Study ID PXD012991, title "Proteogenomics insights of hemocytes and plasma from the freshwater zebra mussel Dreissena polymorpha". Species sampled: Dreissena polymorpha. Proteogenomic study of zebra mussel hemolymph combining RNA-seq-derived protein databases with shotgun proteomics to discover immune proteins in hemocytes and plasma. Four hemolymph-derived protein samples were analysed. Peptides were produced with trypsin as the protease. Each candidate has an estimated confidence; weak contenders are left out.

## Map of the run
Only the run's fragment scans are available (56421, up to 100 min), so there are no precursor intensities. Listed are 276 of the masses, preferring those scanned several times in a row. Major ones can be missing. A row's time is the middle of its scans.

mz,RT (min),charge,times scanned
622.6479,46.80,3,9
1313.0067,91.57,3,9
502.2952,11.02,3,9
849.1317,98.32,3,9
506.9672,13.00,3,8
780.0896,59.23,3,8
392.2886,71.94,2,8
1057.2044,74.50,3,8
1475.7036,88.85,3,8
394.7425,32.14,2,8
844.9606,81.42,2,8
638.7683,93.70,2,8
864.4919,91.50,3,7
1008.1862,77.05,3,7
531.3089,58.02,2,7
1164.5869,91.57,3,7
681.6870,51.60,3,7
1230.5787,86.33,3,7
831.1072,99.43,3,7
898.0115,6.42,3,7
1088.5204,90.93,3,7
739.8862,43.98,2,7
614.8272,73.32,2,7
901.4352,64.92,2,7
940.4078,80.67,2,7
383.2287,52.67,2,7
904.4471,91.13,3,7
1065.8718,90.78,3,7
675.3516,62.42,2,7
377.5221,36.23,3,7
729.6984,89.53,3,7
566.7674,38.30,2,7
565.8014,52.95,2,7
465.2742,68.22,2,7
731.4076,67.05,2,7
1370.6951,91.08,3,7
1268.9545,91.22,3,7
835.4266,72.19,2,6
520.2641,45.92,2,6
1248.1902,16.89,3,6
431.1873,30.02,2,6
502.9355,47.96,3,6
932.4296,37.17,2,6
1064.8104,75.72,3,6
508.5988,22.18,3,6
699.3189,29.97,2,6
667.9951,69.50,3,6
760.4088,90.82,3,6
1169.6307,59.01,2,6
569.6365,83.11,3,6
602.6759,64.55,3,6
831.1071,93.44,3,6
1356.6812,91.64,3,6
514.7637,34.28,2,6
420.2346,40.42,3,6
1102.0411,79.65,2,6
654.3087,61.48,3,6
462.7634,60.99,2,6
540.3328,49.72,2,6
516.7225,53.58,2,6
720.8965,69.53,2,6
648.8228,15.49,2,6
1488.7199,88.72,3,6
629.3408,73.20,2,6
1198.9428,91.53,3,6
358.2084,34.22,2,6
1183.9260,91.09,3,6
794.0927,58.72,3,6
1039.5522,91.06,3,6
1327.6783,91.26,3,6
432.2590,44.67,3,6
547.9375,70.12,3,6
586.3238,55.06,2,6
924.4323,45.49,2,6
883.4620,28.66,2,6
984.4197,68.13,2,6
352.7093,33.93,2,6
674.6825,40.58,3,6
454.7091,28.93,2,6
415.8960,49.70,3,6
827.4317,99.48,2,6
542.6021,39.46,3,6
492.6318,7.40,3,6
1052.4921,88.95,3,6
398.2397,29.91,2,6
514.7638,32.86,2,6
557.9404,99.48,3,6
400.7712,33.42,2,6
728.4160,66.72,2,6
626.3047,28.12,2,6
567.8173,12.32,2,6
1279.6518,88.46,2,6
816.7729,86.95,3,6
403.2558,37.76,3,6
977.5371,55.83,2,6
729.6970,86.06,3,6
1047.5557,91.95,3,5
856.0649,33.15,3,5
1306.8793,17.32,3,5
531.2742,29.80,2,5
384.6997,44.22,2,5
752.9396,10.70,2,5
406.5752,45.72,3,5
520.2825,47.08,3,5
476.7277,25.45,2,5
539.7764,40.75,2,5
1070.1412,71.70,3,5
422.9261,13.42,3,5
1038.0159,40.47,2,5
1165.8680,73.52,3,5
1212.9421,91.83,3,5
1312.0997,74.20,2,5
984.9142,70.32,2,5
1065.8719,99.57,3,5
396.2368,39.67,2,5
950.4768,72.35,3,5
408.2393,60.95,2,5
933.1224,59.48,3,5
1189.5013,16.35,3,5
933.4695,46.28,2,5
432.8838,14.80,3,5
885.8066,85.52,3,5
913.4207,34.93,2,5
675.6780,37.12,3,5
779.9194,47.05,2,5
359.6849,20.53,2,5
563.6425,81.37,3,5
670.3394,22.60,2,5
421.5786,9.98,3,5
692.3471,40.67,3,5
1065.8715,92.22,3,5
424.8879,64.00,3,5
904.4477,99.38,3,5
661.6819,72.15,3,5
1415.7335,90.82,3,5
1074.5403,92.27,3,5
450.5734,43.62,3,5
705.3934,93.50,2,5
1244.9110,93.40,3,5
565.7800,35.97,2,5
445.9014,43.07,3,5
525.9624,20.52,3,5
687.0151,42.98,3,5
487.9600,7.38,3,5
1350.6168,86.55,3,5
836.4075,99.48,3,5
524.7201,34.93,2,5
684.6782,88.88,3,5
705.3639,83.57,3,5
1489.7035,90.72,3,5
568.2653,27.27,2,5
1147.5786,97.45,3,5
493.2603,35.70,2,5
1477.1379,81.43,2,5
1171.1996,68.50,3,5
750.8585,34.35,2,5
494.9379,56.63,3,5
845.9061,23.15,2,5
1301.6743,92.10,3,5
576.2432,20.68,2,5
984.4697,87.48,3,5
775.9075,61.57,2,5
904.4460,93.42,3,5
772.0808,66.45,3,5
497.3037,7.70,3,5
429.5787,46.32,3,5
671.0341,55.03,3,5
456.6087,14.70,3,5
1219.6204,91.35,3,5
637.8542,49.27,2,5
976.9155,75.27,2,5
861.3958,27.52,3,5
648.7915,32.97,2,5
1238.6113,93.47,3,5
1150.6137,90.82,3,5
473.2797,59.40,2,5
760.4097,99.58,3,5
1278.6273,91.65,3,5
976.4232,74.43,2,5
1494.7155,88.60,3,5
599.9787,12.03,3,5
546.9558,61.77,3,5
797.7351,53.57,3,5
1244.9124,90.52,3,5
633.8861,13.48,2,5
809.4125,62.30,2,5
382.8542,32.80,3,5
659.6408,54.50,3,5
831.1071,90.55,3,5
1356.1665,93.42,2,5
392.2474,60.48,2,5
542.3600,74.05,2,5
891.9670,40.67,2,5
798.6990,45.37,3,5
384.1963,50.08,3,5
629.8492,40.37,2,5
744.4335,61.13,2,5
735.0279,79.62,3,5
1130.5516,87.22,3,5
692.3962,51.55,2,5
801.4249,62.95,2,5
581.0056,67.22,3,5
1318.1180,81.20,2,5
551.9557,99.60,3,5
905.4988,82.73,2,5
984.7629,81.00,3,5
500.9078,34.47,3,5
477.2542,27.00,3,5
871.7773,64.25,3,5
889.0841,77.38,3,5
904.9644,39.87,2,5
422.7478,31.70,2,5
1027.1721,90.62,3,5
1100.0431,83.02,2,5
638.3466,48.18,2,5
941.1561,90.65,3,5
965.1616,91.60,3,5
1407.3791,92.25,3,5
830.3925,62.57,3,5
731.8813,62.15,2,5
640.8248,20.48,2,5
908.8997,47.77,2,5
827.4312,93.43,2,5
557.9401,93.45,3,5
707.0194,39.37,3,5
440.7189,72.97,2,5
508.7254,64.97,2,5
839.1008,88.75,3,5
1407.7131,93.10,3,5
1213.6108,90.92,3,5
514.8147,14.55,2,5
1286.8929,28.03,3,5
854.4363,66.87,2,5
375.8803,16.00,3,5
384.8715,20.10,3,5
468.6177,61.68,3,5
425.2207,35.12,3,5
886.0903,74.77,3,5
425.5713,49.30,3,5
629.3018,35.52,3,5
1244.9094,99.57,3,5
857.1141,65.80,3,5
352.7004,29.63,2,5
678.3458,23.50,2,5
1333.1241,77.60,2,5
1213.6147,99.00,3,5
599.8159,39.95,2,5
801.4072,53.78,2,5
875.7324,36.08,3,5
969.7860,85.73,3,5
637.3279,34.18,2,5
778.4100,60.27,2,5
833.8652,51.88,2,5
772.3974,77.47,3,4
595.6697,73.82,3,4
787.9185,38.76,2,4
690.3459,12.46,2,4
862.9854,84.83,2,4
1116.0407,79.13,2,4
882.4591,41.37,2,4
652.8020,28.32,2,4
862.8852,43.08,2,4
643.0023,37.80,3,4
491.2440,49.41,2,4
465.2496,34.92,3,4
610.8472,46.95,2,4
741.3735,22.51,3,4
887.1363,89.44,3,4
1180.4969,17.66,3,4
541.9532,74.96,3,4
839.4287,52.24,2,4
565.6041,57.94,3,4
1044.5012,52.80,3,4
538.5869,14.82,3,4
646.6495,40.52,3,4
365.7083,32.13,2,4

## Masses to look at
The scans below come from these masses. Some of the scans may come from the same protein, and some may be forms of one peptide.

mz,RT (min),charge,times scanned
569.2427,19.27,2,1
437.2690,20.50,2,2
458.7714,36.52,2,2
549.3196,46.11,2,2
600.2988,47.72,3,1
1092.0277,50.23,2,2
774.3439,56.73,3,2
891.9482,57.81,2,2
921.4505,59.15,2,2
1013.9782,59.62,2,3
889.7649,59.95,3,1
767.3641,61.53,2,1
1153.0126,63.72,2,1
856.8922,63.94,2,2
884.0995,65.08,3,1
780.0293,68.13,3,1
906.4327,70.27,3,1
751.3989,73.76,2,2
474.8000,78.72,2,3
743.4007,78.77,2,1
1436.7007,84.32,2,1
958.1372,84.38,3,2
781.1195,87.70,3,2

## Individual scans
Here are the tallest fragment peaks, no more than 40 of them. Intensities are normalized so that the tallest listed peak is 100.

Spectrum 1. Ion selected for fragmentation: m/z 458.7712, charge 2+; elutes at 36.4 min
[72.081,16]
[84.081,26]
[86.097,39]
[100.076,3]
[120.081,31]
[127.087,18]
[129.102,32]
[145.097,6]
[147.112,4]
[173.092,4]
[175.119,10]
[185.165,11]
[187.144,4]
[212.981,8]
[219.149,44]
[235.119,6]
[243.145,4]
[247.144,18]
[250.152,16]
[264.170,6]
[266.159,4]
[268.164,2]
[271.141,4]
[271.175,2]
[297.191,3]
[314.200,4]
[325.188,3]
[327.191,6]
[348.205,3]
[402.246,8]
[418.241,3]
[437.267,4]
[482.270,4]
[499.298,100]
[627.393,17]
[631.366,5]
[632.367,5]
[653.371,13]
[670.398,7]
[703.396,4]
Peptide candidates:
  FVK(carb)PGAVR 90%
Interpreted peaks:
[72.081,16] = imm V
[84.081,26] = n/a
[86.097,39] = n/a
[100.076,3] = n/a
[120.081,31] = imm F
[127.087,18] = n/a
[129.102,32] = n/a
[145.097,6] = n/a
[147.112,4] = n/a
[173.092,4] = n/a
[175.119,10] = y1
[185.165,11] = n/a
[187.144,4] = n/a
[212.981,8] = n/a
[219.149,44] = a2
[235.119,6] = n/a
[243.145,4] = n/a
[247.144,18] = b2
[250.152,16] = y5^2+
[264.170,6] = n/a
[266.159,4] = n/a
[268.164,2] = n/a
[271.141,4] = n/a
[271.175,2] = int VK(carb)
[297.191,3] = n/a
[314.200,4] = n/a
[325.188,3] = int PGAV
[327.191,6] = y6-17^2+
[348.205,3] = n/a
[402.246,8] = y4
[418.241,3] = b3
[437.267,4] = n/a
[482.270,4] = y5-17
[499.298,100] = y5
[627.393,17] = n/a
[631.366,5] = n/a
[632.367,5] = n/a
[653.371,13] = y6-17
[670.398,7] = y6
[703.396,4] = n/a

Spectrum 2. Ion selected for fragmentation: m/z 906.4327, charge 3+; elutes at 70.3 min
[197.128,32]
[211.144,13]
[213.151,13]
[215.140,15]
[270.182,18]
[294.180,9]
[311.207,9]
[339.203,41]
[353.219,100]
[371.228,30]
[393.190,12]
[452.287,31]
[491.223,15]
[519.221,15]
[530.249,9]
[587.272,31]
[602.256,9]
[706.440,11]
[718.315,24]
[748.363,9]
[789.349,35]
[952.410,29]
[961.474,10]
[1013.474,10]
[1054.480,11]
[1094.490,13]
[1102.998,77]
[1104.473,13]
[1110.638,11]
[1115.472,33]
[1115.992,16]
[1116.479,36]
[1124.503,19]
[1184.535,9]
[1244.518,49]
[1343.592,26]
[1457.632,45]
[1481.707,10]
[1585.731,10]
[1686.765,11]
Peptide candidates: unassigned

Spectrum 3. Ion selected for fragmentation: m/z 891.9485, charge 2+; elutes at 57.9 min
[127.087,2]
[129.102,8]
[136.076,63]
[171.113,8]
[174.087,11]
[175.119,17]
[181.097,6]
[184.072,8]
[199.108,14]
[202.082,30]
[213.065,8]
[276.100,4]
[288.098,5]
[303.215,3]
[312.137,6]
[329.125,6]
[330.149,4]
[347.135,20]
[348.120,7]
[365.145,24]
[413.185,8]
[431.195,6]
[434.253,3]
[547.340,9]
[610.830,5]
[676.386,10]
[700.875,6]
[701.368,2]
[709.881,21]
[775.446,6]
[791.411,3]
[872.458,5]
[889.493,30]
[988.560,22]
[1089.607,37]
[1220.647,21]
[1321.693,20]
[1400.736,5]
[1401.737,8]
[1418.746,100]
Peptide candidates:
  NSYPTMTVNVELMKR 99%
Interpreted peaks:
[127.087,2] = n/a
[129.102,8] = n/a
[136.076,63] = imm Y
[171.113,8] = int PT-28
[174.087,11] = a2
[175.119,17] = y1
[181.097,6] = int PT-18
[184.072,8] = b2-18
[199.108,14] = int PT
[202.082,30] = b2
[213.065,8] = n/a
[276.100,4] = n/a
[288.098,5] = n/a
[303.215,3] = y2
[312.137,6] = int PTM-18
[329.125,6] = n/a
[330.149,4] = int PTM
[347.135,20] = b3-18
[348.120,7] = b3-17
[365.145,24] = b3
[413.185,8] = n/a
[431.195,6] = int PTMT
[434.253,3] = y3
[547.340,9] = y4
[610.830,5] = y10^2+
[676.386,10] = y5
[700.875,6] = y12-18^2+
[701.368,2] = y12-17^2+
[709.881,21] = y12^2+
[775.446,6] = y6
[791.411,3] = y13^2+
[872.458,5] = y7-17
[889.493,30] = y7
[988.560,22] = y8
[1089.607,37] = y9
[1220.647,21] = y10
[1321.693,20] = y11
[1400.736,5] = y12-18
[1401.737,8] = y12-17
[1418.746,100] = y12

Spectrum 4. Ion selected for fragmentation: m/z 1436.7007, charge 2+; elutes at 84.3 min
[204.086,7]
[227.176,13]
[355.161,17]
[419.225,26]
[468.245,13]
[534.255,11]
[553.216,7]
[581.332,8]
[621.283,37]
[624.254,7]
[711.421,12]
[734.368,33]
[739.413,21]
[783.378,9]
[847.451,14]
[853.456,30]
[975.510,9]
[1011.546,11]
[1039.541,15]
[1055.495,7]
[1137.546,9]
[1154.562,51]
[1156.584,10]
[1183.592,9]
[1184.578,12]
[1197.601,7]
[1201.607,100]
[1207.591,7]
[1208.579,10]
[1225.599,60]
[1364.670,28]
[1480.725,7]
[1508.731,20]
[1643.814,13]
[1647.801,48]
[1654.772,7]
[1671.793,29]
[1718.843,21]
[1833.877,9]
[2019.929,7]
Peptide candidates:
  LLIFDHNWDAPWYPEQILSDSNAK 99%
Interpreted peaks:
[204.086,7] = n/a
[227.176,13] = b2
[355.161,17] = int PEQ
[419.225,26] = y4
[468.245,13] = int PEQI
[534.255,11] = y5
[553.216,7] = int DHNW
[581.332,8] = int PEQIL
[621.283,37] = y6
[624.254,7] = n/a
[711.421,12] = a6
[734.368,33] = y7
[739.413,21] = b6
[783.378,9] = n/a
[847.451,14] = y8
[853.456,30] = b7
[975.510,9] = y9
[1011.546,11] = a8
[1039.541,15] = b8
[1055.495,7] = n/a
[1137.546,9] = b9-17
[1154.562,51] = b9
[1156.584,10] = n/a
[1183.592,9] = y11-18
[1184.578,12] = y11-17
[1197.601,7] = a10
[1201.607,100] = y11
[1207.591,7] = b10-18
[1208.579,10] = b10-17
[1225.599,60] = b10
[1364.670,28] = y12
[1480.725,7] = n/a
[1508.731,20] = b12
[1643.814,13] = n/a
[1647.801,48] = y14
[1654.772,7] = b13-17
[1671.793,29] = b13
[1718.843,21] = y15
[1833.877,9] = y16
[2019.929,7] = y17

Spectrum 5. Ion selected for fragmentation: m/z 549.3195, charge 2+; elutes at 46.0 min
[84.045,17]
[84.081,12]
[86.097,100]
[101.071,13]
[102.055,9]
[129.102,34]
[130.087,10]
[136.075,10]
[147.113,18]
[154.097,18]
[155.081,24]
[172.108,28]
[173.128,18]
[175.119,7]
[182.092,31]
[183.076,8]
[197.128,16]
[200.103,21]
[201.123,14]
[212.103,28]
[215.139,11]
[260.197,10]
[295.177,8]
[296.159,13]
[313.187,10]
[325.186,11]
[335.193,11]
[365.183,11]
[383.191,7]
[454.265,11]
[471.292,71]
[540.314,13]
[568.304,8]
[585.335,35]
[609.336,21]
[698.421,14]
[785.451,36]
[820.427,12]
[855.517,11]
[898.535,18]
Peptide candidates:
  QALSINPNLK 99%
Interpreted peaks:
[84.045,17] = imm Q-17
[84.081,12] = imm K-17
[86.097,100] = imm L/I
[101.071,13] = a1
[102.055,9] = n/a
[129.102,34] = y1-18
[130.087,10] = y1-17
[136.075,10] = n/a
[147.113,18] = y1
[154.097,18] = n/a
[155.081,24] = n/a
[172.108,28] = a2
[173.128,18] = int LS-28
[175.119,7] = n/a
[182.092,31] = b2-18
[183.076,8] = b2-17
[197.128,16] = n/a
[200.103,21] = b2
[201.123,14] = int LS
[212.103,28] = int NP
[215.139,11] = n/a
[260.197,10] = y2
[295.177,8] = b3-18
[296.159,13] = b3-17
[313.187,10] = b3
[325.186,11] = int INP
[335.193,11] = n/a
[365.183,11] = n/a
[383.191,7] = b4-17
[454.265,11] = y4-17
[471.292,71] = y4
[540.314,13] = prec-18^2+
[568.304,8] = y5-17
[585.335,35] = y5
[609.336,21] = b6-18
[698.421,14] = y6
[785.451,36] = y7
[820.427,12] = b8-18
[855.517,11] = n/a
[898.535,18] = y8

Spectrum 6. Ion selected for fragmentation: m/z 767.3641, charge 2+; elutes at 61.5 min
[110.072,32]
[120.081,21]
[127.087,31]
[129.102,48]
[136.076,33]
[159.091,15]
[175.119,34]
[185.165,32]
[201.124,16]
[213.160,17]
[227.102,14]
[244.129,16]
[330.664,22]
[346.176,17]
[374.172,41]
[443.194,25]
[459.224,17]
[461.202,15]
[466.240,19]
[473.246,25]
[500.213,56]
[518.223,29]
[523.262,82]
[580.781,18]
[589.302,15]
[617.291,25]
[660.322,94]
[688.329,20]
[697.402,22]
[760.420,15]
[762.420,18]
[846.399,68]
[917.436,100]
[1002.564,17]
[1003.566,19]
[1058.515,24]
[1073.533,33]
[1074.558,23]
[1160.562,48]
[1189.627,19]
Peptide candidates:
  (pyro)-QYVSGVAWHGYAGR 99%
Interpreted peaks:
[110.072,32] = imm H
[120.081,21] = n/a
[127.087,31] = n/a
[129.102,48] = n/a
[136.076,33] = imm Y
[159.091,15] = imm W
[175.119,34] = y1
[185.165,32] = n/a
[201.124,16] = n/a
[213.160,17] = n/a
[227.102,14] = n/a
[244.129,16] = int VSG
[330.664,22] = n/a
[346.176,17] = a3
[374.172,41] = b3
[443.194,25] = b4-18
[459.224,17] = y8^2+
[461.202,15] = b4
[466.240,19] = y4
[473.246,25] = n/a
[500.213,56] = b5-18
[518.223,29] = b5
[523.262,82] = y5
[580.781,18] = y11^2+
[589.302,15] = n/a
[617.291,25] = b6
[660.322,94] = y6
[688.329,20] = b7
[697.402,22] = n/a
[760.420,15] = n/a
[762.420,18] = n/a
[846.399,68] = y7
[917.436,100] = y8
[1002.564,17] = n/a
[1003.566,19] = n/a
[1058.515,24] = n/a
[1073.533,33] = y10
[1074.558,23] = n/a
[1160.562,48] = y11
[1189.627,19] = n/a

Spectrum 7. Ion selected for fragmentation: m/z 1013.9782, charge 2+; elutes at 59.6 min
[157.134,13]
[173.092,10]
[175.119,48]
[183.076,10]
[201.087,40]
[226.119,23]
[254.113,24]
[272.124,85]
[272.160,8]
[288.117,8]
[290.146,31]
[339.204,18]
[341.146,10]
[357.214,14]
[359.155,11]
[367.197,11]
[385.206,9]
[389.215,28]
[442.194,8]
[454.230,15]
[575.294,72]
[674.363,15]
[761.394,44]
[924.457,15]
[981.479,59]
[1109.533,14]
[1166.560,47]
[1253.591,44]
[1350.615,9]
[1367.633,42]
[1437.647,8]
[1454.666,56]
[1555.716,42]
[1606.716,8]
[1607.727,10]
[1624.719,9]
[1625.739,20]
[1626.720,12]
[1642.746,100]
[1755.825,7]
Peptide candidates:
  EAAISTSNSGQGYSVWVDR 99%
Interpreted peaks:
[157.134,13] = n/a
[173.092,10] = a2
[175.119,48] = y1
[183.076,10] = b2-18
[201.087,40] = b2
[226.119,23] = n/a
[254.113,24] = b3-18
[272.124,85] = b3
[272.160,8] = int AIS
[288.117,8] = n/a
[290.146,31] = y2
[339.204,18] = n/a
[341.146,10] = n/a
[357.214,14] = a4
[359.155,11] = n/a
[367.197,11] = b4-18
[385.206,9] = b4
[389.215,28] = y3
[442.194,8] = n/a
[454.230,15] = b5-18
[575.294,72] = y4
[674.363,15] = y5
[761.394,44] = y6
[924.457,15] = y7
[981.479,59] = y8
[1109.533,14] = y9
[1166.560,47] = y10
[1253.591,44] = y11
[1350.615,9] = y12-17
[1367.633,42] = y12
[1437.647,8] = y13-17
[1454.666,56] = y13
[1555.716,42] = y14
[1606.716,8] = n/a
[1607.727,10] = n/a
[1624.719,9] = n/a
[1625.739,20] = n/a
[1626.720,12] = n/a
[1642.746,100] = y15
[1755.825,7] = y16

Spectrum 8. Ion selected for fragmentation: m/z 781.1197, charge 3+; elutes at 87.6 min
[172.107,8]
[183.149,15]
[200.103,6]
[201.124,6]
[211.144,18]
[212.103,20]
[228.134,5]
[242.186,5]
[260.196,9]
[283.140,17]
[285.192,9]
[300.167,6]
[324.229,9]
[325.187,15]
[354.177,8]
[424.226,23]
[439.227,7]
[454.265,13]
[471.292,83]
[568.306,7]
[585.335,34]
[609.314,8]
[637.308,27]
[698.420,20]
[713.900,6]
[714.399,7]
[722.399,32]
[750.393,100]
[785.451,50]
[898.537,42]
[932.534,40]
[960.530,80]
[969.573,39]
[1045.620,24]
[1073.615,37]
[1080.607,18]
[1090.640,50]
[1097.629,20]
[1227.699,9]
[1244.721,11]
Relative to scan 5, the neutral mass is about 1243.71 Da heavier. Shared peaks include scan 5's y2, y4, y5, y6, y7 and y8.
Peptide candidates:
  DRAFFIPIIK(carb)QALSINPNLK 90%
Interpreted peaks:
[172.107,8] = int QA-28
[183.149,15] = int IP-28
[200.103,6] = int QA
[201.124,6] = int LS
[211.144,18] = int IP
[212.103,20] = int NP
[228.134,5] = int IN
[242.186,5] = y2-18
[260.196,9] = y2
[283.140,17] = n/a
[285.192,9] = int IK(carb)
[300.167,6] = int K(carb)Q
[324.229,9] = int IPI
[325.187,15] = int INP
[354.177,8] = n/a
[424.226,23] = b7^2+
[439.227,7] = int INPN
[454.265,13] = y4-17
[471.292,83] = y4
[568.306,7] = y5-17
[585.335,34] = y5
[609.314,8] = a5
[637.308,27] = b5
[698.420,20] = y6
[713.900,6] = b12-17^2+
[714.399,7] = b12-17^2+ isotope
[722.399,32] = a6
[750.393,100] = b6
[785.451,50] = y7
[898.537,42] = y8
[932.534,40] = a8
[960.530,80] = b8
[969.573,39] = y9
[1045.620,24] = a9
[1073.615,37] = b9
[1080.607,18] = y10-17
[1090.640,50] = n/a
[1097.629,20] = y10
[1227.699,9] = b10-17
[1244.721,11] = b10

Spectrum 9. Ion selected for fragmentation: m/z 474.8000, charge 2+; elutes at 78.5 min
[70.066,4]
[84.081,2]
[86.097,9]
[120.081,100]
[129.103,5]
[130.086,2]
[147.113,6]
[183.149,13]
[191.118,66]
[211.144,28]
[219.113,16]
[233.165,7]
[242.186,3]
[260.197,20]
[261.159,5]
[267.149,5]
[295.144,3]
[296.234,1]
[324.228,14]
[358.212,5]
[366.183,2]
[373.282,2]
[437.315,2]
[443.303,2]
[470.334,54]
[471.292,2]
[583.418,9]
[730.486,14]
Peptide candidates:
  AFFIPIIK 99%
Interpreted peaks:
[70.066,4] = imm P
[84.081,2] = imm K-17
[86.097,9] = imm L/I
[120.081,100] = imm F
[129.103,5] = y1-18
[130.086,2] = y1-17
[147.113,6] = y1
[183.149,13] = int IP-28
[191.118,66] = a2
[211.144,28] = int IP
[219.113,16] = b2
[233.165,7] = int FI-28
[242.186,3] = y2-18
[260.197,20] = y2
[261.159,5] = int FI
[267.149,5] = int FF-28
[295.144,3] = int FF
[296.234,1] = n/a
[324.228,14] = int IPI
[358.212,5] = int FIP
[366.183,2] = b3
[373.282,2] = y3
[437.315,2] = int IPII
[443.303,2] = n/a
[470.334,54] = y4
[471.292,2] = n/a
[583.418,9] = y5
[730.486,14] = y6

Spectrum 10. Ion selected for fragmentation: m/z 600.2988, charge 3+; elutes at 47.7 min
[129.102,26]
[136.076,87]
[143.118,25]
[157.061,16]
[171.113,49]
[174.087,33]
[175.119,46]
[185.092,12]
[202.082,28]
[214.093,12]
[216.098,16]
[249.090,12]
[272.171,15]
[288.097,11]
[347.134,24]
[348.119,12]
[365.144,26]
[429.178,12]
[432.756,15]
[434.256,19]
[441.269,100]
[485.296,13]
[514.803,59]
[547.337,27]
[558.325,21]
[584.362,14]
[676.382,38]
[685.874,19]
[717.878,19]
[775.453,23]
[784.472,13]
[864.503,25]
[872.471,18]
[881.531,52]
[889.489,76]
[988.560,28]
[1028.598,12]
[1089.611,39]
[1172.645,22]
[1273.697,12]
Relative to scan 3, the neutral mass is about 15.99 Da heavier. Recurring here: scan 3's y1, y3, y4, y5, y6, y7, y8 and y9. Moved by the same mass, divided by the ion's charge: that scan's y12^2+ to 717.878.
Peptide candidates:
  NSYPTM(ox)TVNVELMKR 99%
Interpreted peaks:
[129.102,26] = n/a
[136.076,87] = imm Y
[143.118,25] = n/a
[157.061,16] = n/a
[171.113,49] = n/a
[174.087,33] = a2
[175.119,46] = y1
[185.092,12] = n/a
[202.082,28] = b2
[214.093,12] = n/a
[216.098,16] = n/a
[249.090,12] = int TM(ox)
[272.171,15] = n/a
[288.097,11] = n/a
[347.134,24] = b3-18
[348.119,12] = b3-17
[365.144,26] = b3
[429.178,12] = n/a
[432.756,15] = n/a
[434.256,19] = y3
[441.269,100] = n/a
[485.296,13] = n/a
[514.803,59] = n/a
[547.337,27] = y4
[558.325,21] = n/a
[584.362,14] = n/a
[676.382,38] = y5
[685.874,19] = y12-64^2+
[717.878,19] = y12^2+
[775.453,23] = y6
[784.472,13] = n/a
[864.503,25] = n/a
[872.471,18] = y7-17
[881.531,52] = n/a
[889.489,76] = y7
[988.560,28] = y8
[1028.598,12] = n/a
[1089.611,39] = y9
[1172.645,22] = y10-64
[1273.697,12] = y11-64

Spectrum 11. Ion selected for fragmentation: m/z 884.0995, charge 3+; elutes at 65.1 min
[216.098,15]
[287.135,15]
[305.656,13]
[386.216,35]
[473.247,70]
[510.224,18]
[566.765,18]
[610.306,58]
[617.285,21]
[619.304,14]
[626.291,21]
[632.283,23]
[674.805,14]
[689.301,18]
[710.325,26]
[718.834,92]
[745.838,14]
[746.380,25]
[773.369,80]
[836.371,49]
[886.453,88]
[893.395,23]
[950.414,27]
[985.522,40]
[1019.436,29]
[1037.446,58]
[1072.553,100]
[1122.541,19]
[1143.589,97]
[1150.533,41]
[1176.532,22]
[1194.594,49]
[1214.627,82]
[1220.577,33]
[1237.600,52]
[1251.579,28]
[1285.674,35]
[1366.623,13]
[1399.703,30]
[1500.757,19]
Peptide candidates:
  RQSMEGFGGSLTNAAASVIYHSPNR 99%
Interpreted peaks:
[216.098,15] = int QS
[287.135,15] = int TNA
[305.656,13] = y5^2+
[386.216,35] = y3
[473.247,70] = y4
[510.224,18] = b10-18^2+
[566.765,18] = b11-18^2+
[610.306,58] = y5
[617.285,21] = b12-18^2+
[619.304,14] = n/a
[626.291,21] = b12^2+
[632.283,23] = b5
[674.805,14] = b13-17^2+
[689.301,18] = b6
[710.325,26] = b14-17^2+
[718.834,92] = b14^2+
[745.838,14] = b15-17^2+
[746.380,25] = n/a
[773.369,80] = y6
[836.371,49] = b7
[886.453,88] = y7
[893.395,23] = b8
[950.414,27] = b9
[985.522,40] = y8
[1019.436,29] = b10-18
[1037.446,58] = b10
[1072.553,100] = y9
[1122.541,19] = a11
[1143.589,97] = y10
[1150.533,41] = b11
[1176.532,22] = n/a
[1194.594,49] = n/a
[1214.627,82] = y11
[1220.577,33] = n/a
[1237.600,52] = n/a
[1251.579,28] = b12
[1285.674,35] = y12
[1366.623,13] = n/a
[1399.703,30] = y13
[1500.757,19] = y14

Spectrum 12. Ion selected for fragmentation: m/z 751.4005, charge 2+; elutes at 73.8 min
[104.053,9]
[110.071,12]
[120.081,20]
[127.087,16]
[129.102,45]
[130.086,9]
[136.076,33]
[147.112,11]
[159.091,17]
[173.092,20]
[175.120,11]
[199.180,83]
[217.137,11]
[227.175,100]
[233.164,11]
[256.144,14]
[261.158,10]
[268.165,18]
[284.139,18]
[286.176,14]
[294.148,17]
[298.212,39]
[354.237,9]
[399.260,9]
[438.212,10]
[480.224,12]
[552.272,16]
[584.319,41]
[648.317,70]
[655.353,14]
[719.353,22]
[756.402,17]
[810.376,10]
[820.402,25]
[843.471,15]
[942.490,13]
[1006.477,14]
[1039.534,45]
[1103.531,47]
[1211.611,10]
Peptide candidates:
  ILATPWTAPAWM(ox)K 99%
Interpreted peaks:
[104.053,9] = imm M
[110.071,12] = n/a
[120.081,20] = n/a
[127.087,16] = n/a
[129.102,45] = y1-18
[130.086,9] = y1-17
[136.076,33] = n/a
[147.112,11] = y1
[159.091,17] = imm W
[173.092,20] = int AT
[175.120,11] = n/a
[199.180,83] = a2
[217.137,11] = n/a
[227.175,100] = b2
[233.164,11] = n/a
[256.144,14] = int PW-28
[261.158,10] = n/a
[268.165,18] = int LAT-18
[284.139,18] = int PW
[286.176,14] = int LAT
[294.148,17] = y2
[298.212,39] = b3
[354.237,9] = n/a
[399.260,9] = b4
[438.212,10] = n/a
[480.224,12] = y3
[552.272,16] = y9^2+
[584.319,41] = y5-64
[648.317,70] = y5
[655.353,14] = y6-64
[719.353,22] = y6
[756.402,17] = y7-64
[810.376,10] = n/a
[820.402,25] = y7
[843.471,15] = n/a
[942.490,13] = n/a
[1006.477,14] = y8
[1039.534,45] = y9-64
[1103.531,47] = y9
[1211.611,10] = y11-64

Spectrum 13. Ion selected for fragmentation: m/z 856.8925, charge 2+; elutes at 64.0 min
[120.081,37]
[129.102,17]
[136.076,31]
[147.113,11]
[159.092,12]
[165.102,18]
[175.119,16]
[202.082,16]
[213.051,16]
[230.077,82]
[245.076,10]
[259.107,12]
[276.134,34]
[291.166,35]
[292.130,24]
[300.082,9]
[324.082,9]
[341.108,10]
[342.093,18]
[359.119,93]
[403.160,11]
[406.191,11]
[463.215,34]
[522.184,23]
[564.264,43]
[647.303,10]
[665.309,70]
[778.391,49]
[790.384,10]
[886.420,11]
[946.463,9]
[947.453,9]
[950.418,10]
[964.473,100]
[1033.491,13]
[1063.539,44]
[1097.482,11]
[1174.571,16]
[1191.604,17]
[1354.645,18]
Peptide candidates:
  NDEYQVWLTTGDGSK 99%
Interpreted peaks:
[120.081,37] = n/a
[129.102,17] = y1-18
[136.076,31] = imm Y
[147.113,11] = y1
[159.092,12] = imm W
[165.102,18] = n/a
[175.119,16] = n/a
[202.082,16] = a2
[213.051,16] = b2-17
[230.077,82] = b2
[245.076,10] = int DE
[259.107,12] = n/a
[276.134,34] = n/a
[291.166,35] = y3
[292.130,24] = int YQ
[300.082,9] = n/a
[324.082,9] = n/a
[341.108,10] = b3-18
[342.093,18] = b3-17
[359.119,93] = b3
[403.160,11] = n/a
[406.191,11] = y4
[463.215,34] = y5
[522.184,23] = b4
[564.264,43] = y6
[647.303,10] = y7-18
[665.309,70] = y7
[778.391,49] = y8
[790.384,10] = n/a
[886.420,11] = n/a
[946.463,9] = y9-18
[947.453,9] = y9-17
[950.418,10] = n/a
[964.473,100] = y9
[1033.491,13] = n/a
[1063.539,44] = y10
[1097.482,11] = n/a
[1174.571,16] = y11-17
[1191.604,17] = y11
[1354.645,18] = n/a

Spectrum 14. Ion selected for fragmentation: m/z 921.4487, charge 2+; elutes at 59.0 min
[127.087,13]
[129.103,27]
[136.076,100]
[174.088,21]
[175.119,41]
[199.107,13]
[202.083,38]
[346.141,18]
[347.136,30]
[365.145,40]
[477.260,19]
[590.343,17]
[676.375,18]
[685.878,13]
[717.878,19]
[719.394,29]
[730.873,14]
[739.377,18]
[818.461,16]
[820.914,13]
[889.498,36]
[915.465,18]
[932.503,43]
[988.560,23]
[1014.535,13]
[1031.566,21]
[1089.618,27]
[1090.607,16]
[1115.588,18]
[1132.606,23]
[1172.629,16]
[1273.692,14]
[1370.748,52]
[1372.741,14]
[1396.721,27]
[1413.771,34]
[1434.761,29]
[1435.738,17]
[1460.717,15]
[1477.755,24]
Relative to scan 10, this peptide measures about 43.01 Da heavier. The peaks in common include scan 10's b2, b3 and y1. Shifted by that mass: that scan's y3 to 477.260, y4 to 590.343, y5 to 719.394, y6 to 818.461, y7 to 932.503.
Peptide candidates:
  NSYPTM(ox)TVNVELMK(carb)R 85%
Interpreted peaks:
[127.087,13] = n/a
[129.103,27] = n/a
[136.076,100] = imm Y
[174.088,21] = a2
[175.119,41] = y1
[199.107,13] = int PT
[202.083,38] = b2
[346.141,18] = int PTM(ox)
[347.136,30] = b3-18
[365.145,40] = b3
[477.260,19] = y3
[590.343,17] = y4
[676.375,18] = n/a
[685.878,13] = n/a
[717.878,19] = n/a
[719.394,29] = y5
[730.873,14] = y12-17^2+
[739.377,18] = y12^2+
[818.461,16] = y6
[820.914,13] = y13^2+
[889.498,36] = n/a
[915.465,18] = y7-17
[932.503,43] = y7
[988.560,23] = n/a
[1014.535,13] = y8-17
[1031.566,21] = y8
[1089.618,27] = n/a
[1090.607,16] = n/a
[1115.588,18] = y9-17
[1132.606,23] = y9
[1172.629,16] = n/a
[1273.692,14] = n/a
[1370.748,52] = n/a
[1372.741,14] = n/a
[1396.721,27] = n/a
[1413.771,34] = n/a
[1434.761,29] = n/a
[1435.738,17] = n/a
[1460.717,15] = y12-17
[1477.755,24] = y12

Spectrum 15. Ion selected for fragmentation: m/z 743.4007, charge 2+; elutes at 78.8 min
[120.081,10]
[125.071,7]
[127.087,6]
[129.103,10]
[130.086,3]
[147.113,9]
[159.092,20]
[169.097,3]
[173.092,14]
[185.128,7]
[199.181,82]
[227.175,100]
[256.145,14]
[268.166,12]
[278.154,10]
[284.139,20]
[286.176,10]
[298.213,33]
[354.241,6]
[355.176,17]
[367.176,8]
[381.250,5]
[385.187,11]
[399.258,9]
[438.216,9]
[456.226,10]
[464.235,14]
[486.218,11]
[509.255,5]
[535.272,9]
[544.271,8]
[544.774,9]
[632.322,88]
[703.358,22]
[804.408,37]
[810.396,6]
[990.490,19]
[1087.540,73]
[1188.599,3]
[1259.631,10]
Relative to scan 12, this peptide measures about 16.00 Da lighter. The peaks in common include scan 12's b2, b3, b4 and y1. Moved by the same mass: that scan's y2 to 278.154, y3 to 464.235, y5 to 632.322, y6 to 703.358, y7 to 804.408.
Peptide candidates:
  ILATPWTAPAWMK 99%
Interpreted peaks:
[120.081,10] = n/a
[125.071,7] = n/a
[127.087,6] = n/a
[129.103,10] = y1-18
[130.086,3] = y1-17
[147.113,9] = y1
[159.092,20] = imm W
[169.097,3] = int AP
[173.092,14] = int AT
[185.128,7] = int LA
[199.181,82] = a2
[227.175,100] = b2
[256.145,14] = int PW-28
[268.166,12] = int LAT-18
[278.154,10] = y2
[284.139,20] = int PW
[286.176,10] = int LAT
[298.213,33] = b3
[354.241,6] = n/a
[355.176,17] = int PAW
[367.176,8] = int TPW-18
[381.250,5] = b4-18
[385.187,11] = int TPW
[399.258,9] = b4
[438.216,9] = n/a
[456.226,10] = int ATPW
[464.235,14] = y3
[486.218,11] = int PAWM
[509.255,5] = n/a
[535.272,9] = y4
[544.271,8] = y9^2+
[544.774,9] = y9^2+ isotope
[632.322,88] = y5
[703.358,22] = y6
[804.408,37] = y7
[810.396,6] = n/a
[990.490,19] = y8
[1087.540,73] = y9
[1188.599,3] = y10
[1259.631,10] = y11

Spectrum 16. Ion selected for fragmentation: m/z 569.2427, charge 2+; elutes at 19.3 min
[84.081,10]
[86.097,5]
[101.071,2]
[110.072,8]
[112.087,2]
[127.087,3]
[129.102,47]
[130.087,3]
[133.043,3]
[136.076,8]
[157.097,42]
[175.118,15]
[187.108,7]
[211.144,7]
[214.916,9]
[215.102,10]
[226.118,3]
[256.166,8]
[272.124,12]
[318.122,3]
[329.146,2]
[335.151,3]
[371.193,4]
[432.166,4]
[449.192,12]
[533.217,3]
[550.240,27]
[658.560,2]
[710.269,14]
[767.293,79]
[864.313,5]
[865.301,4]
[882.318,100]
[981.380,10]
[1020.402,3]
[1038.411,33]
Peptide candidates:
  VGVN(deam)GC(cam)TNC(cam)R 99%
Interpreted peaks:
[84.081,10] = n/a
[86.097,5] = n/a
[101.071,2] = n/a
[110.072,8] = n/a
[112.087,2] = imm R-17
[127.087,3] = n/a
[129.102,47] = a2
[130.087,3] = n/a
[133.043,3] = imm C(cam)
[136.076,8] = n/a
[157.097,42] = b2
[175.118,15] = y1
[187.108,7] = int VN(deam)-28
[211.144,7] = n/a
[214.916,9] = n/a
[215.102,10] = int VN(deam)
[226.118,3] = n/a
[256.166,8] = b3
[272.124,12] = int GVN(deam)
[318.122,3] = y2-17
[329.146,2] = int GVN(deam)G
[335.151,3] = y2
[371.193,4] = b4
[432.166,4] = y3-17
[449.192,12] = y3
[533.217,3] = y4-17
[550.240,27] = y4
[658.560,2] = n/a
[710.269,14] = y5
[767.293,79] = y6
[864.313,5] = y7-18
[865.301,4] = n/a
[882.318,100] = y7
[981.380,10] = y8
[1020.402,3] = y9-18
[1038.411,33] = y9

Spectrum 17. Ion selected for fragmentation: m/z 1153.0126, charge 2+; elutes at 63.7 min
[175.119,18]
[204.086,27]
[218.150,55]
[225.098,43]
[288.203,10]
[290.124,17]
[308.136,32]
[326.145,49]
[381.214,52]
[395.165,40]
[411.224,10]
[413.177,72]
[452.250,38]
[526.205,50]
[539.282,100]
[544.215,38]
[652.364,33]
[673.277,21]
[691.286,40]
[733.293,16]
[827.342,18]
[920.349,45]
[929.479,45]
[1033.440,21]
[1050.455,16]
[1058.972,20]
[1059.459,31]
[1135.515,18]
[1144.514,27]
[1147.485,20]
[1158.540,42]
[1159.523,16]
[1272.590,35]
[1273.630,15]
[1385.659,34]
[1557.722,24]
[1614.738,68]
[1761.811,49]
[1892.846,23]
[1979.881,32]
Peptide candidates:
  TSHSMFGGDLNGGDNYLSAYAK 99%
Interpreted peaks:
[175.119,18] = n/a
[204.086,27] = n/a
[218.150,55] = y2
[225.098,43] = int SH
[288.203,10] = n/a
[290.124,17] = n/a
[308.136,32] = b3-18
[326.145,49] = b3
[381.214,52] = y3
[395.165,40] = b4-18
[411.224,10] = n/a
[413.177,72] = b4
[452.250,38] = y4
[526.205,50] = b5-18
[539.282,100] = y5
[544.215,38] = b5
[652.364,33] = y6
[673.277,21] = b6-18
[691.286,40] = b6
[733.293,16] = n/a
[827.342,18] = b16^2+
[920.349,45] = b9
[929.479,45] = y8
[1033.440,21] = b10
[1050.455,16] = y20-17^2+
[1058.972,20] = y20^2+
[1059.459,31] = n/a
[1135.515,18] = n/a
[1144.514,27] = n/a
[1147.485,20] = b11
[1158.540,42] = y11
[1159.523,16] = n/a
[1272.590,35] = y12
[1273.630,15] = n/a
[1385.659,34] = y13
[1557.722,24] = y15
[1614.738,68] = y16
[1761.811,49] = y17
[1892.846,23] = y18
[1979.881,32] = y19

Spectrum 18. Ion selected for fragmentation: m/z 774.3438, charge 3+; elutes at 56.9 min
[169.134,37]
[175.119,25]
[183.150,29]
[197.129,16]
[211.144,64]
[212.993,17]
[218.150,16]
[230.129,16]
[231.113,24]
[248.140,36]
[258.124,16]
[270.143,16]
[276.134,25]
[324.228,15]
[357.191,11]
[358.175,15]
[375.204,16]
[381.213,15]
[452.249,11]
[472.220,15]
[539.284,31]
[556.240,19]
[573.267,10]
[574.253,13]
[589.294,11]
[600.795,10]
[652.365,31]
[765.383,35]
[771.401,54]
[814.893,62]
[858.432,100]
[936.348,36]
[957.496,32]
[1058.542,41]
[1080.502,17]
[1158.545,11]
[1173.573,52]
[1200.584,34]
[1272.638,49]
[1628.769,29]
Against scan 17, the neutral mass is about 16.00 Da heavier. The peaks in common include scan 17's y2, y3, y4, y5, y6 and y11. Shifted by that mass: that scan's b9 to 936.348.
Peptide candidates:
  TSHSM(ox)FGGDLNGGDNYLSAYAK 90%
Interpreted peaks:
[169.134,37] = n/a
[175.119,25] = n/a
[183.150,29] = n/a
[197.129,16] = n/a
[211.144,64] = n/a
[212.993,17] = n/a
[218.150,16] = y2
[230.129,16] = n/a
[231.113,24] = n/a
[248.140,36] = n/a
[258.124,16] = n/a
[270.143,16] = y5^2+
[276.134,25] = n/a
[324.228,15] = n/a
[357.191,11] = n/a
[358.175,15] = n/a
[375.204,16] = n/a
[381.213,15] = y3
[452.249,11] = y4
[472.220,15] = n/a
[539.284,31] = y5
[556.240,19] = n/a
[573.267,10] = n/a
[574.253,13] = n/a
[589.294,11] = n/a
[600.795,10] = n/a
[652.365,31] = y6
[765.383,35] = n/a
[771.401,54] = n/a
[814.893,62] = n/a
[858.432,100] = n/a
[936.348,36] = b9
[957.496,32] = n/a
[1058.542,41] = n/a
[1080.502,17] = n/a
[1158.545,11] = y11
[1173.573,52] = n/a
[1200.584,34] = n/a
[1272.638,49] = n/a
[1628.769,29] = n/a

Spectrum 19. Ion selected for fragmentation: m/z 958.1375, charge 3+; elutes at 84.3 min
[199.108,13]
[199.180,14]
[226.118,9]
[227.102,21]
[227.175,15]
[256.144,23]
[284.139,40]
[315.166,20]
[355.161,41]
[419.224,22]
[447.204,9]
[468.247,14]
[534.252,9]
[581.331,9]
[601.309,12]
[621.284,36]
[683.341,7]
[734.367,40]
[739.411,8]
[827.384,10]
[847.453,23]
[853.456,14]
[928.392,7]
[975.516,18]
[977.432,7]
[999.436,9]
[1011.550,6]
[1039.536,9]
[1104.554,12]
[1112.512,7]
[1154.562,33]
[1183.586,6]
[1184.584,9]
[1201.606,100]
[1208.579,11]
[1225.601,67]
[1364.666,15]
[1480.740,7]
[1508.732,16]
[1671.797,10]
The same neutral mass as scan 4, in a different charge state and at about the same time. The peaks in common include that scan's y4, y5, y6, y7, y8, y9, y11 and y12.
Peptide candidates:
  LLIFDHNWDAPWYPEQILSDSNAK 99%
Interpreted peaks:
[199.108,13] = int PE-28
[199.180,14] = a2
[226.118,9] = n/a
[227.102,21] = int PE
[227.175,15] = b2
[256.144,23] = int PW-28
[284.139,40] = int PW
[315.166,20] = y3-17
[355.161,41] = int PEQ
[419.224,22] = y4
[447.204,9] = int PWY
[468.247,14] = int PEQI
[534.252,9] = y5
[581.331,9] = int PEQIL
[601.309,12] = y11^2+
[621.284,36] = y6
[683.341,7] = n/a
[734.367,40] = y7
[739.411,8] = b6
[827.384,10] = n/a
[847.453,23] = y8
[853.456,14] = b7
[928.392,7] = n/a
[975.516,18] = y9
[977.432,7] = n/a
[999.436,9] = n/a
[1011.550,6] = n/a
[1039.536,9] = b8
[1104.554,12] = y10
[1112.512,7] = n/a
[1154.562,33] = b9
[1183.586,6] = y11-18
[1184.584,9] = y11-17
[1201.606,100] = y11
[1208.579,11] = b10-17
[1225.601,67] = b10
[1364.666,15] = y12
[1480.740,7] = a12
[1508.732,16] = b12
[1671.797,10] = b13

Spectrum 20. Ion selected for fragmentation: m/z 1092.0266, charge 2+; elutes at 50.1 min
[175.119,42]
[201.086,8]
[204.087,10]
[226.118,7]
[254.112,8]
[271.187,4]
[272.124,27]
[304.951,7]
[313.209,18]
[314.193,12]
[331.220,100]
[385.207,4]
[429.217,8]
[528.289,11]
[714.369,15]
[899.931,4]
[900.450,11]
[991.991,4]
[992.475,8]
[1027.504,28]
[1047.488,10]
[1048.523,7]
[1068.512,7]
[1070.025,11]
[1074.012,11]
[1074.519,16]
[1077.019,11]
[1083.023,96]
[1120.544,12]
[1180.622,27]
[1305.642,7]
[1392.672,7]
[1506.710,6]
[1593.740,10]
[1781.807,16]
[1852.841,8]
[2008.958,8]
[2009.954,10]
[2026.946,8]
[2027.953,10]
Compared with scan 7, the neutral mass is about 156.10 Da heavier. Shared peaks include that scan's b2, b3, b4 and y1.
Peptide candidates:
  EAAISTSNSGQGYSVWVDRR 90%
Interpreted peaks:
[175.119,42] = y1
[201.086,8] = b2
[204.087,10] = n/a
[226.118,7] = n/a
[254.112,8] = b3-18
[271.187,4] = n/a
[272.124,27] = b3
[304.951,7] = n/a
[313.209,18] = y2-18
[314.193,12] = y2-17
[331.220,100] = y2
[385.207,4] = b4
[429.217,8] = y3-17
[528.289,11] = y4-17
[714.369,15] = y5-17
[899.931,4] = y16^2+
[900.450,11] = n/a
[991.991,4] = y18^2+
[992.475,8] = n/a
[1027.504,28] = y19^2+
[1047.488,10] = n/a
[1048.523,7] = n/a
[1068.512,7] = n/a
[1070.025,11] = n/a
[1074.012,11] = n/a
[1074.519,16] = n/a
[1077.019,11] = n/a
[1083.023,96] = prec-18^2+
[1120.544,12] = y9-17
[1180.622,27] = n/a
[1305.642,7] = y11-17
[1392.672,7] = y12-17
[1506.710,6] = y13-17
[1593.740,10] = y14-17
[1781.807,16] = y16-17
[1852.841,8] = b18
[2008.958,8] = b19
[2009.954,10] = b19 isotope
[2026.946,8] = n/a
[2027.953,10] = n/a

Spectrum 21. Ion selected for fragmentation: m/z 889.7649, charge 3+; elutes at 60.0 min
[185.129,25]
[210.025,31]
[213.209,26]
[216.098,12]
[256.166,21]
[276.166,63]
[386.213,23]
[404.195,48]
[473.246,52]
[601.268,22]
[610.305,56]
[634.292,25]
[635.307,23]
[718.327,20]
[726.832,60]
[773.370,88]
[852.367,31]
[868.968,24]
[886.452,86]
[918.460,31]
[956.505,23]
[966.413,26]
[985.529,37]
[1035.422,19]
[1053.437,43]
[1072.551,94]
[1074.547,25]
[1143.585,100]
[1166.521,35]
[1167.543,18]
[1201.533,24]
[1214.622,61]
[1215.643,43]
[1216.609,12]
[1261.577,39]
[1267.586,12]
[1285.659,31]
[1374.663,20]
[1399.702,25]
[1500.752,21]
Peptide candidates:
  RQSM(ox)EGFGGSLTNAAASVIYHSPNR isolated at M+1 99%
Interpreted peaks:
[185.129,25] = n/a
[210.025,31] = n/a
[213.209,26] = n/a
[216.098,12] = int QS
[256.166,21] = n/a
[276.166,63] = n/a
[386.213,23] = y3
[404.195,48] = n/a
[473.246,52] = y4
[601.268,22] = n/a
[610.305,56] = y5
[634.292,25] = b12^2+
[635.307,23] = n/a
[718.327,20] = b14-17^2+
[726.832,60] = b14^2+
[773.370,88] = y6
[852.367,31] = b7
[868.968,24] = n/a
[886.452,86] = y7
[918.460,31] = n/a
[956.505,23] = n/a
[966.413,26] = b9
[985.529,37] = y8
[1035.422,19] = b10-18
[1053.437,43] = b10
[1072.551,94] = y9
[1074.547,25] = y21^2+
[1143.585,100] = y10
[1166.521,35] = b11
[1167.543,18] = n/a
[1201.533,24] = n/a
[1214.622,61] = y11
[1215.643,43] = n/a
[1216.609,12] = n/a
[1261.577,39] = n/a
[1267.586,12] = b12
[1285.659,31] = y12
[1374.663,20] = n/a
[1399.702,25] = y13
[1500.752,21] = y14

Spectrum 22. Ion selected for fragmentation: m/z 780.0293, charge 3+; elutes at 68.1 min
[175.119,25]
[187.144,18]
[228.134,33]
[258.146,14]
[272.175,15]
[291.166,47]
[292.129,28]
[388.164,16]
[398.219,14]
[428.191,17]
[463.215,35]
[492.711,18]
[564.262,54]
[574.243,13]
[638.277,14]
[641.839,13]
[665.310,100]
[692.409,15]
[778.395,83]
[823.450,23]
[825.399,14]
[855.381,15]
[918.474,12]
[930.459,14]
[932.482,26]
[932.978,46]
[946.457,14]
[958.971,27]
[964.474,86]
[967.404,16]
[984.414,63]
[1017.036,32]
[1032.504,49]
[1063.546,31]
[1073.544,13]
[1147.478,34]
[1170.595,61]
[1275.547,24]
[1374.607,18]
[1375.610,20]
Relative to scan 13, the neutral mass is about 625.30 Da heavier. Shared peaks include that scan's y3, y5, y6, y7, y8, y9 and y10. Shifted by that mass: that scan's b2 to 855.381 (b7 here), b3 to 984.414 (b8 here), b4 to 1147.478 (b9 here).
Peptide candidates:
  FLHNNNDEYQVWLTTGDGSK 99%
Interpreted peaks:
[175.119,25] = n/a
[187.144,18] = n/a
[228.134,33] = int QV
[258.146,14] = n/a
[272.175,15] = n/a
[291.166,47] = y3
[292.129,28] = int YQ
[388.164,16] = n/a
[398.219,14] = b3
[428.191,17] = b7^2+
[463.215,35] = y5
[492.711,18] = b8^2+
[564.262,54] = y6
[574.243,13] = b9^2+
[638.277,14] = b10^2+
[641.839,13] = n/a
[665.310,100] = y7
[692.409,15] = n/a
[778.395,83] = y8
[823.450,23] = n/a
[825.399,14] = n/a
[855.381,15] = b7
[918.474,12] = n/a
[930.459,14] = n/a
[932.482,26] = n/a
[932.978,46] = n/a
[946.457,14] = y9-18
[958.971,27] = n/a
[964.474,86] = y9
[967.404,16] = n/a
[984.414,63] = b8
[1017.036,32] = n/a
[1032.504,49] = n/a
[1063.546,31] = y10
[1073.544,13] = n/a
[1147.478,34] = b9
[1170.595,61] = n/a
[1275.547,24] = b10
[1374.607,18] = b11
[1375.610,20] = b11 isotope

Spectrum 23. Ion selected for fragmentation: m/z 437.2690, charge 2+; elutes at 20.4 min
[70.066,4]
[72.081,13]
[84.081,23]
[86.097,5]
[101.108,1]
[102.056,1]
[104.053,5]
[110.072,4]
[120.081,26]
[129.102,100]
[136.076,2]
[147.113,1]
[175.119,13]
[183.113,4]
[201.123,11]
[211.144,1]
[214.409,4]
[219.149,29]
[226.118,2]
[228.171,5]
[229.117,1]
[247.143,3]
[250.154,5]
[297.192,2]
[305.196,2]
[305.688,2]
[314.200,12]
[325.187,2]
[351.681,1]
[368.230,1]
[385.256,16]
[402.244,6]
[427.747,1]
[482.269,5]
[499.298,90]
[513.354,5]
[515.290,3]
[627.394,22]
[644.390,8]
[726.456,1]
Against scan 1, this peptide measures about 43.00 Da lighter. Recurring here: that scan's b2, y1, y4, y5 and y5^2+. Shifted by that mass: that scan's y6 to 627.394.
Peptide candidates:
  FVKPGAVR 98%
Interpreted peaks:
[70.066,4] = imm P
[72.081,13] = imm V
[84.081,23] = imm K-17
[86.097,5] = n/a
[101.108,1] = imm K
[102.056,1] = n/a
[104.053,5] = n/a
[110.072,4] = n/a
[120.081,26] = imm F
[129.102,100] = n/a
[136.076,2] = n/a
[147.113,1] = n/a
[175.119,13] = y1
[183.113,4] = n/a
[201.123,11] = n/a
[211.144,1] = n/a
[214.409,4] = n/a
[219.149,29] = a2
[226.118,2] = int PGA
[228.171,5] = int VK
[229.117,1] = n/a
[247.143,3] = b2
[250.154,5] = y5^2+
[297.192,2] = n/a
[305.196,2] = n/a
[305.688,2] = y6-17^2+
[314.200,12] = y6^2+
[325.187,2] = int PGAV
[351.681,1] = n/a
[368.230,1] = n/a
[385.256,16] = n/a
[402.244,6] = y4
[427.747,1] = n/a
[482.269,5] = y5-17
[499.298,90] = y5
[513.354,5] = n/a
[515.290,3] = n/a
[627.394,22] = y6
[644.390,8] = n/a
[726.456,1] = y7

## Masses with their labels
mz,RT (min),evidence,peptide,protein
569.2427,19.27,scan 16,VGVN(deam)GC(cam)TNC(cam)R,Glucosylceramidase (A0A9D4BLY6)
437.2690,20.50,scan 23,FVKPGAVR,Glucosylceramidase (A0A9D4BLY6)
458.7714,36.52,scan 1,FVK(carb)PGAVR,Glucosylceramidase (A0A9D4BLY6)
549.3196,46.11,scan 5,QALSINPNLK,Glucosylceramidase (A0A9D4BLY6)
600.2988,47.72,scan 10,NSYPTM(ox)TVNVELMKR,Glucosylceramidase (A0A9D4BLY6)
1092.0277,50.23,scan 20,EAAISTSNSGQGYSVWVDRR,Glucosylceramidase (A0A9D4BLY6)
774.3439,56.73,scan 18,TSHSM(ox)FGGDLNGGDNYLSAYAK,Glucosylceramidase (A0A9D4BLY6)
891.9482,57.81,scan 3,NSYPTMTVNVELMKR,Glucosylceramidase (A0A9D4BLY6)
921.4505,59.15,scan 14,NSYPTM(ox)TVNVELMK(carb)R,Glucosylceramidase (A0A9D4BLY6)
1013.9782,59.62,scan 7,EAAISTSNSGQGYSVWVDR,Glucosylceramidase (A0A9D4BLY6)
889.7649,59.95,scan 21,RQSM(ox)EGFGGSLTNAAASVIYHSPNR isolated at M+1,Glucosylceramidase (A0A9D4BLY6)
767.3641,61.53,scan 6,(pyro)-QYVSGVAWHGYAGR,Glucosylceramidase (A0A9D4BLY6)
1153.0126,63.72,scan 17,TSHSMFGGDLNGGDNYLSAYAK,Glucosylceramidase (A0A9D4BLY6)
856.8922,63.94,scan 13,NDEYQVWLTTGDGSK,Glucosylceramidase (A0A9D4BLY6)
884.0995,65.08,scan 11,RQSMEGFGGSLTNAAASVIYHSPNR,Glucosylceramidase (A0A9D4BLY6)
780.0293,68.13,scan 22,FLHNNNDEYQVWLTTGDGSK,Glucosylceramidase (A0A9D4BLY6)
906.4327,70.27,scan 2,unassigned,-
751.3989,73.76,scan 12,ILATPWTAPAWM(ox)K,Glucosylceramidase (A0A9D4BLY6)
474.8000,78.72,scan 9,AFFIPIIK,Glucosylceramidase (A0A9D4BLY6)
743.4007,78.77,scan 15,ILATPWTAPAWMK,Glucosylceramidase (A0A9D4BLY6)
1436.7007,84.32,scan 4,LLIFDHNWDAPWYPEQILSDSNAK,Glucosylceramidase (A0A9D4BLY6)
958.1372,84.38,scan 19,LLIFDHNWDAPWYPEQILSDSNAK,Glucosylceramidase (A0A9D4BLY6)
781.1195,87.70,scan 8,DRAFFIPIIK(carb)QALSINPNLK,Glucosylceramidase (A0A9D4BLY6)

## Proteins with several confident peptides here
- Scans 1, 3, 4, 5, 6, 7, 8, 9, 10, 11, 12, 13, 14, 15, 16, 17, 18, 19, 20, 21, 22 and 23: 15 peptides of Glucosylceramidase (DPMN_085471, A0A9D4BLY6). These scans cover residues 22-41, 46-65, 68-92, 150-204, 234-248, 267-304, 372-381 and 407-414 of its 430 residues.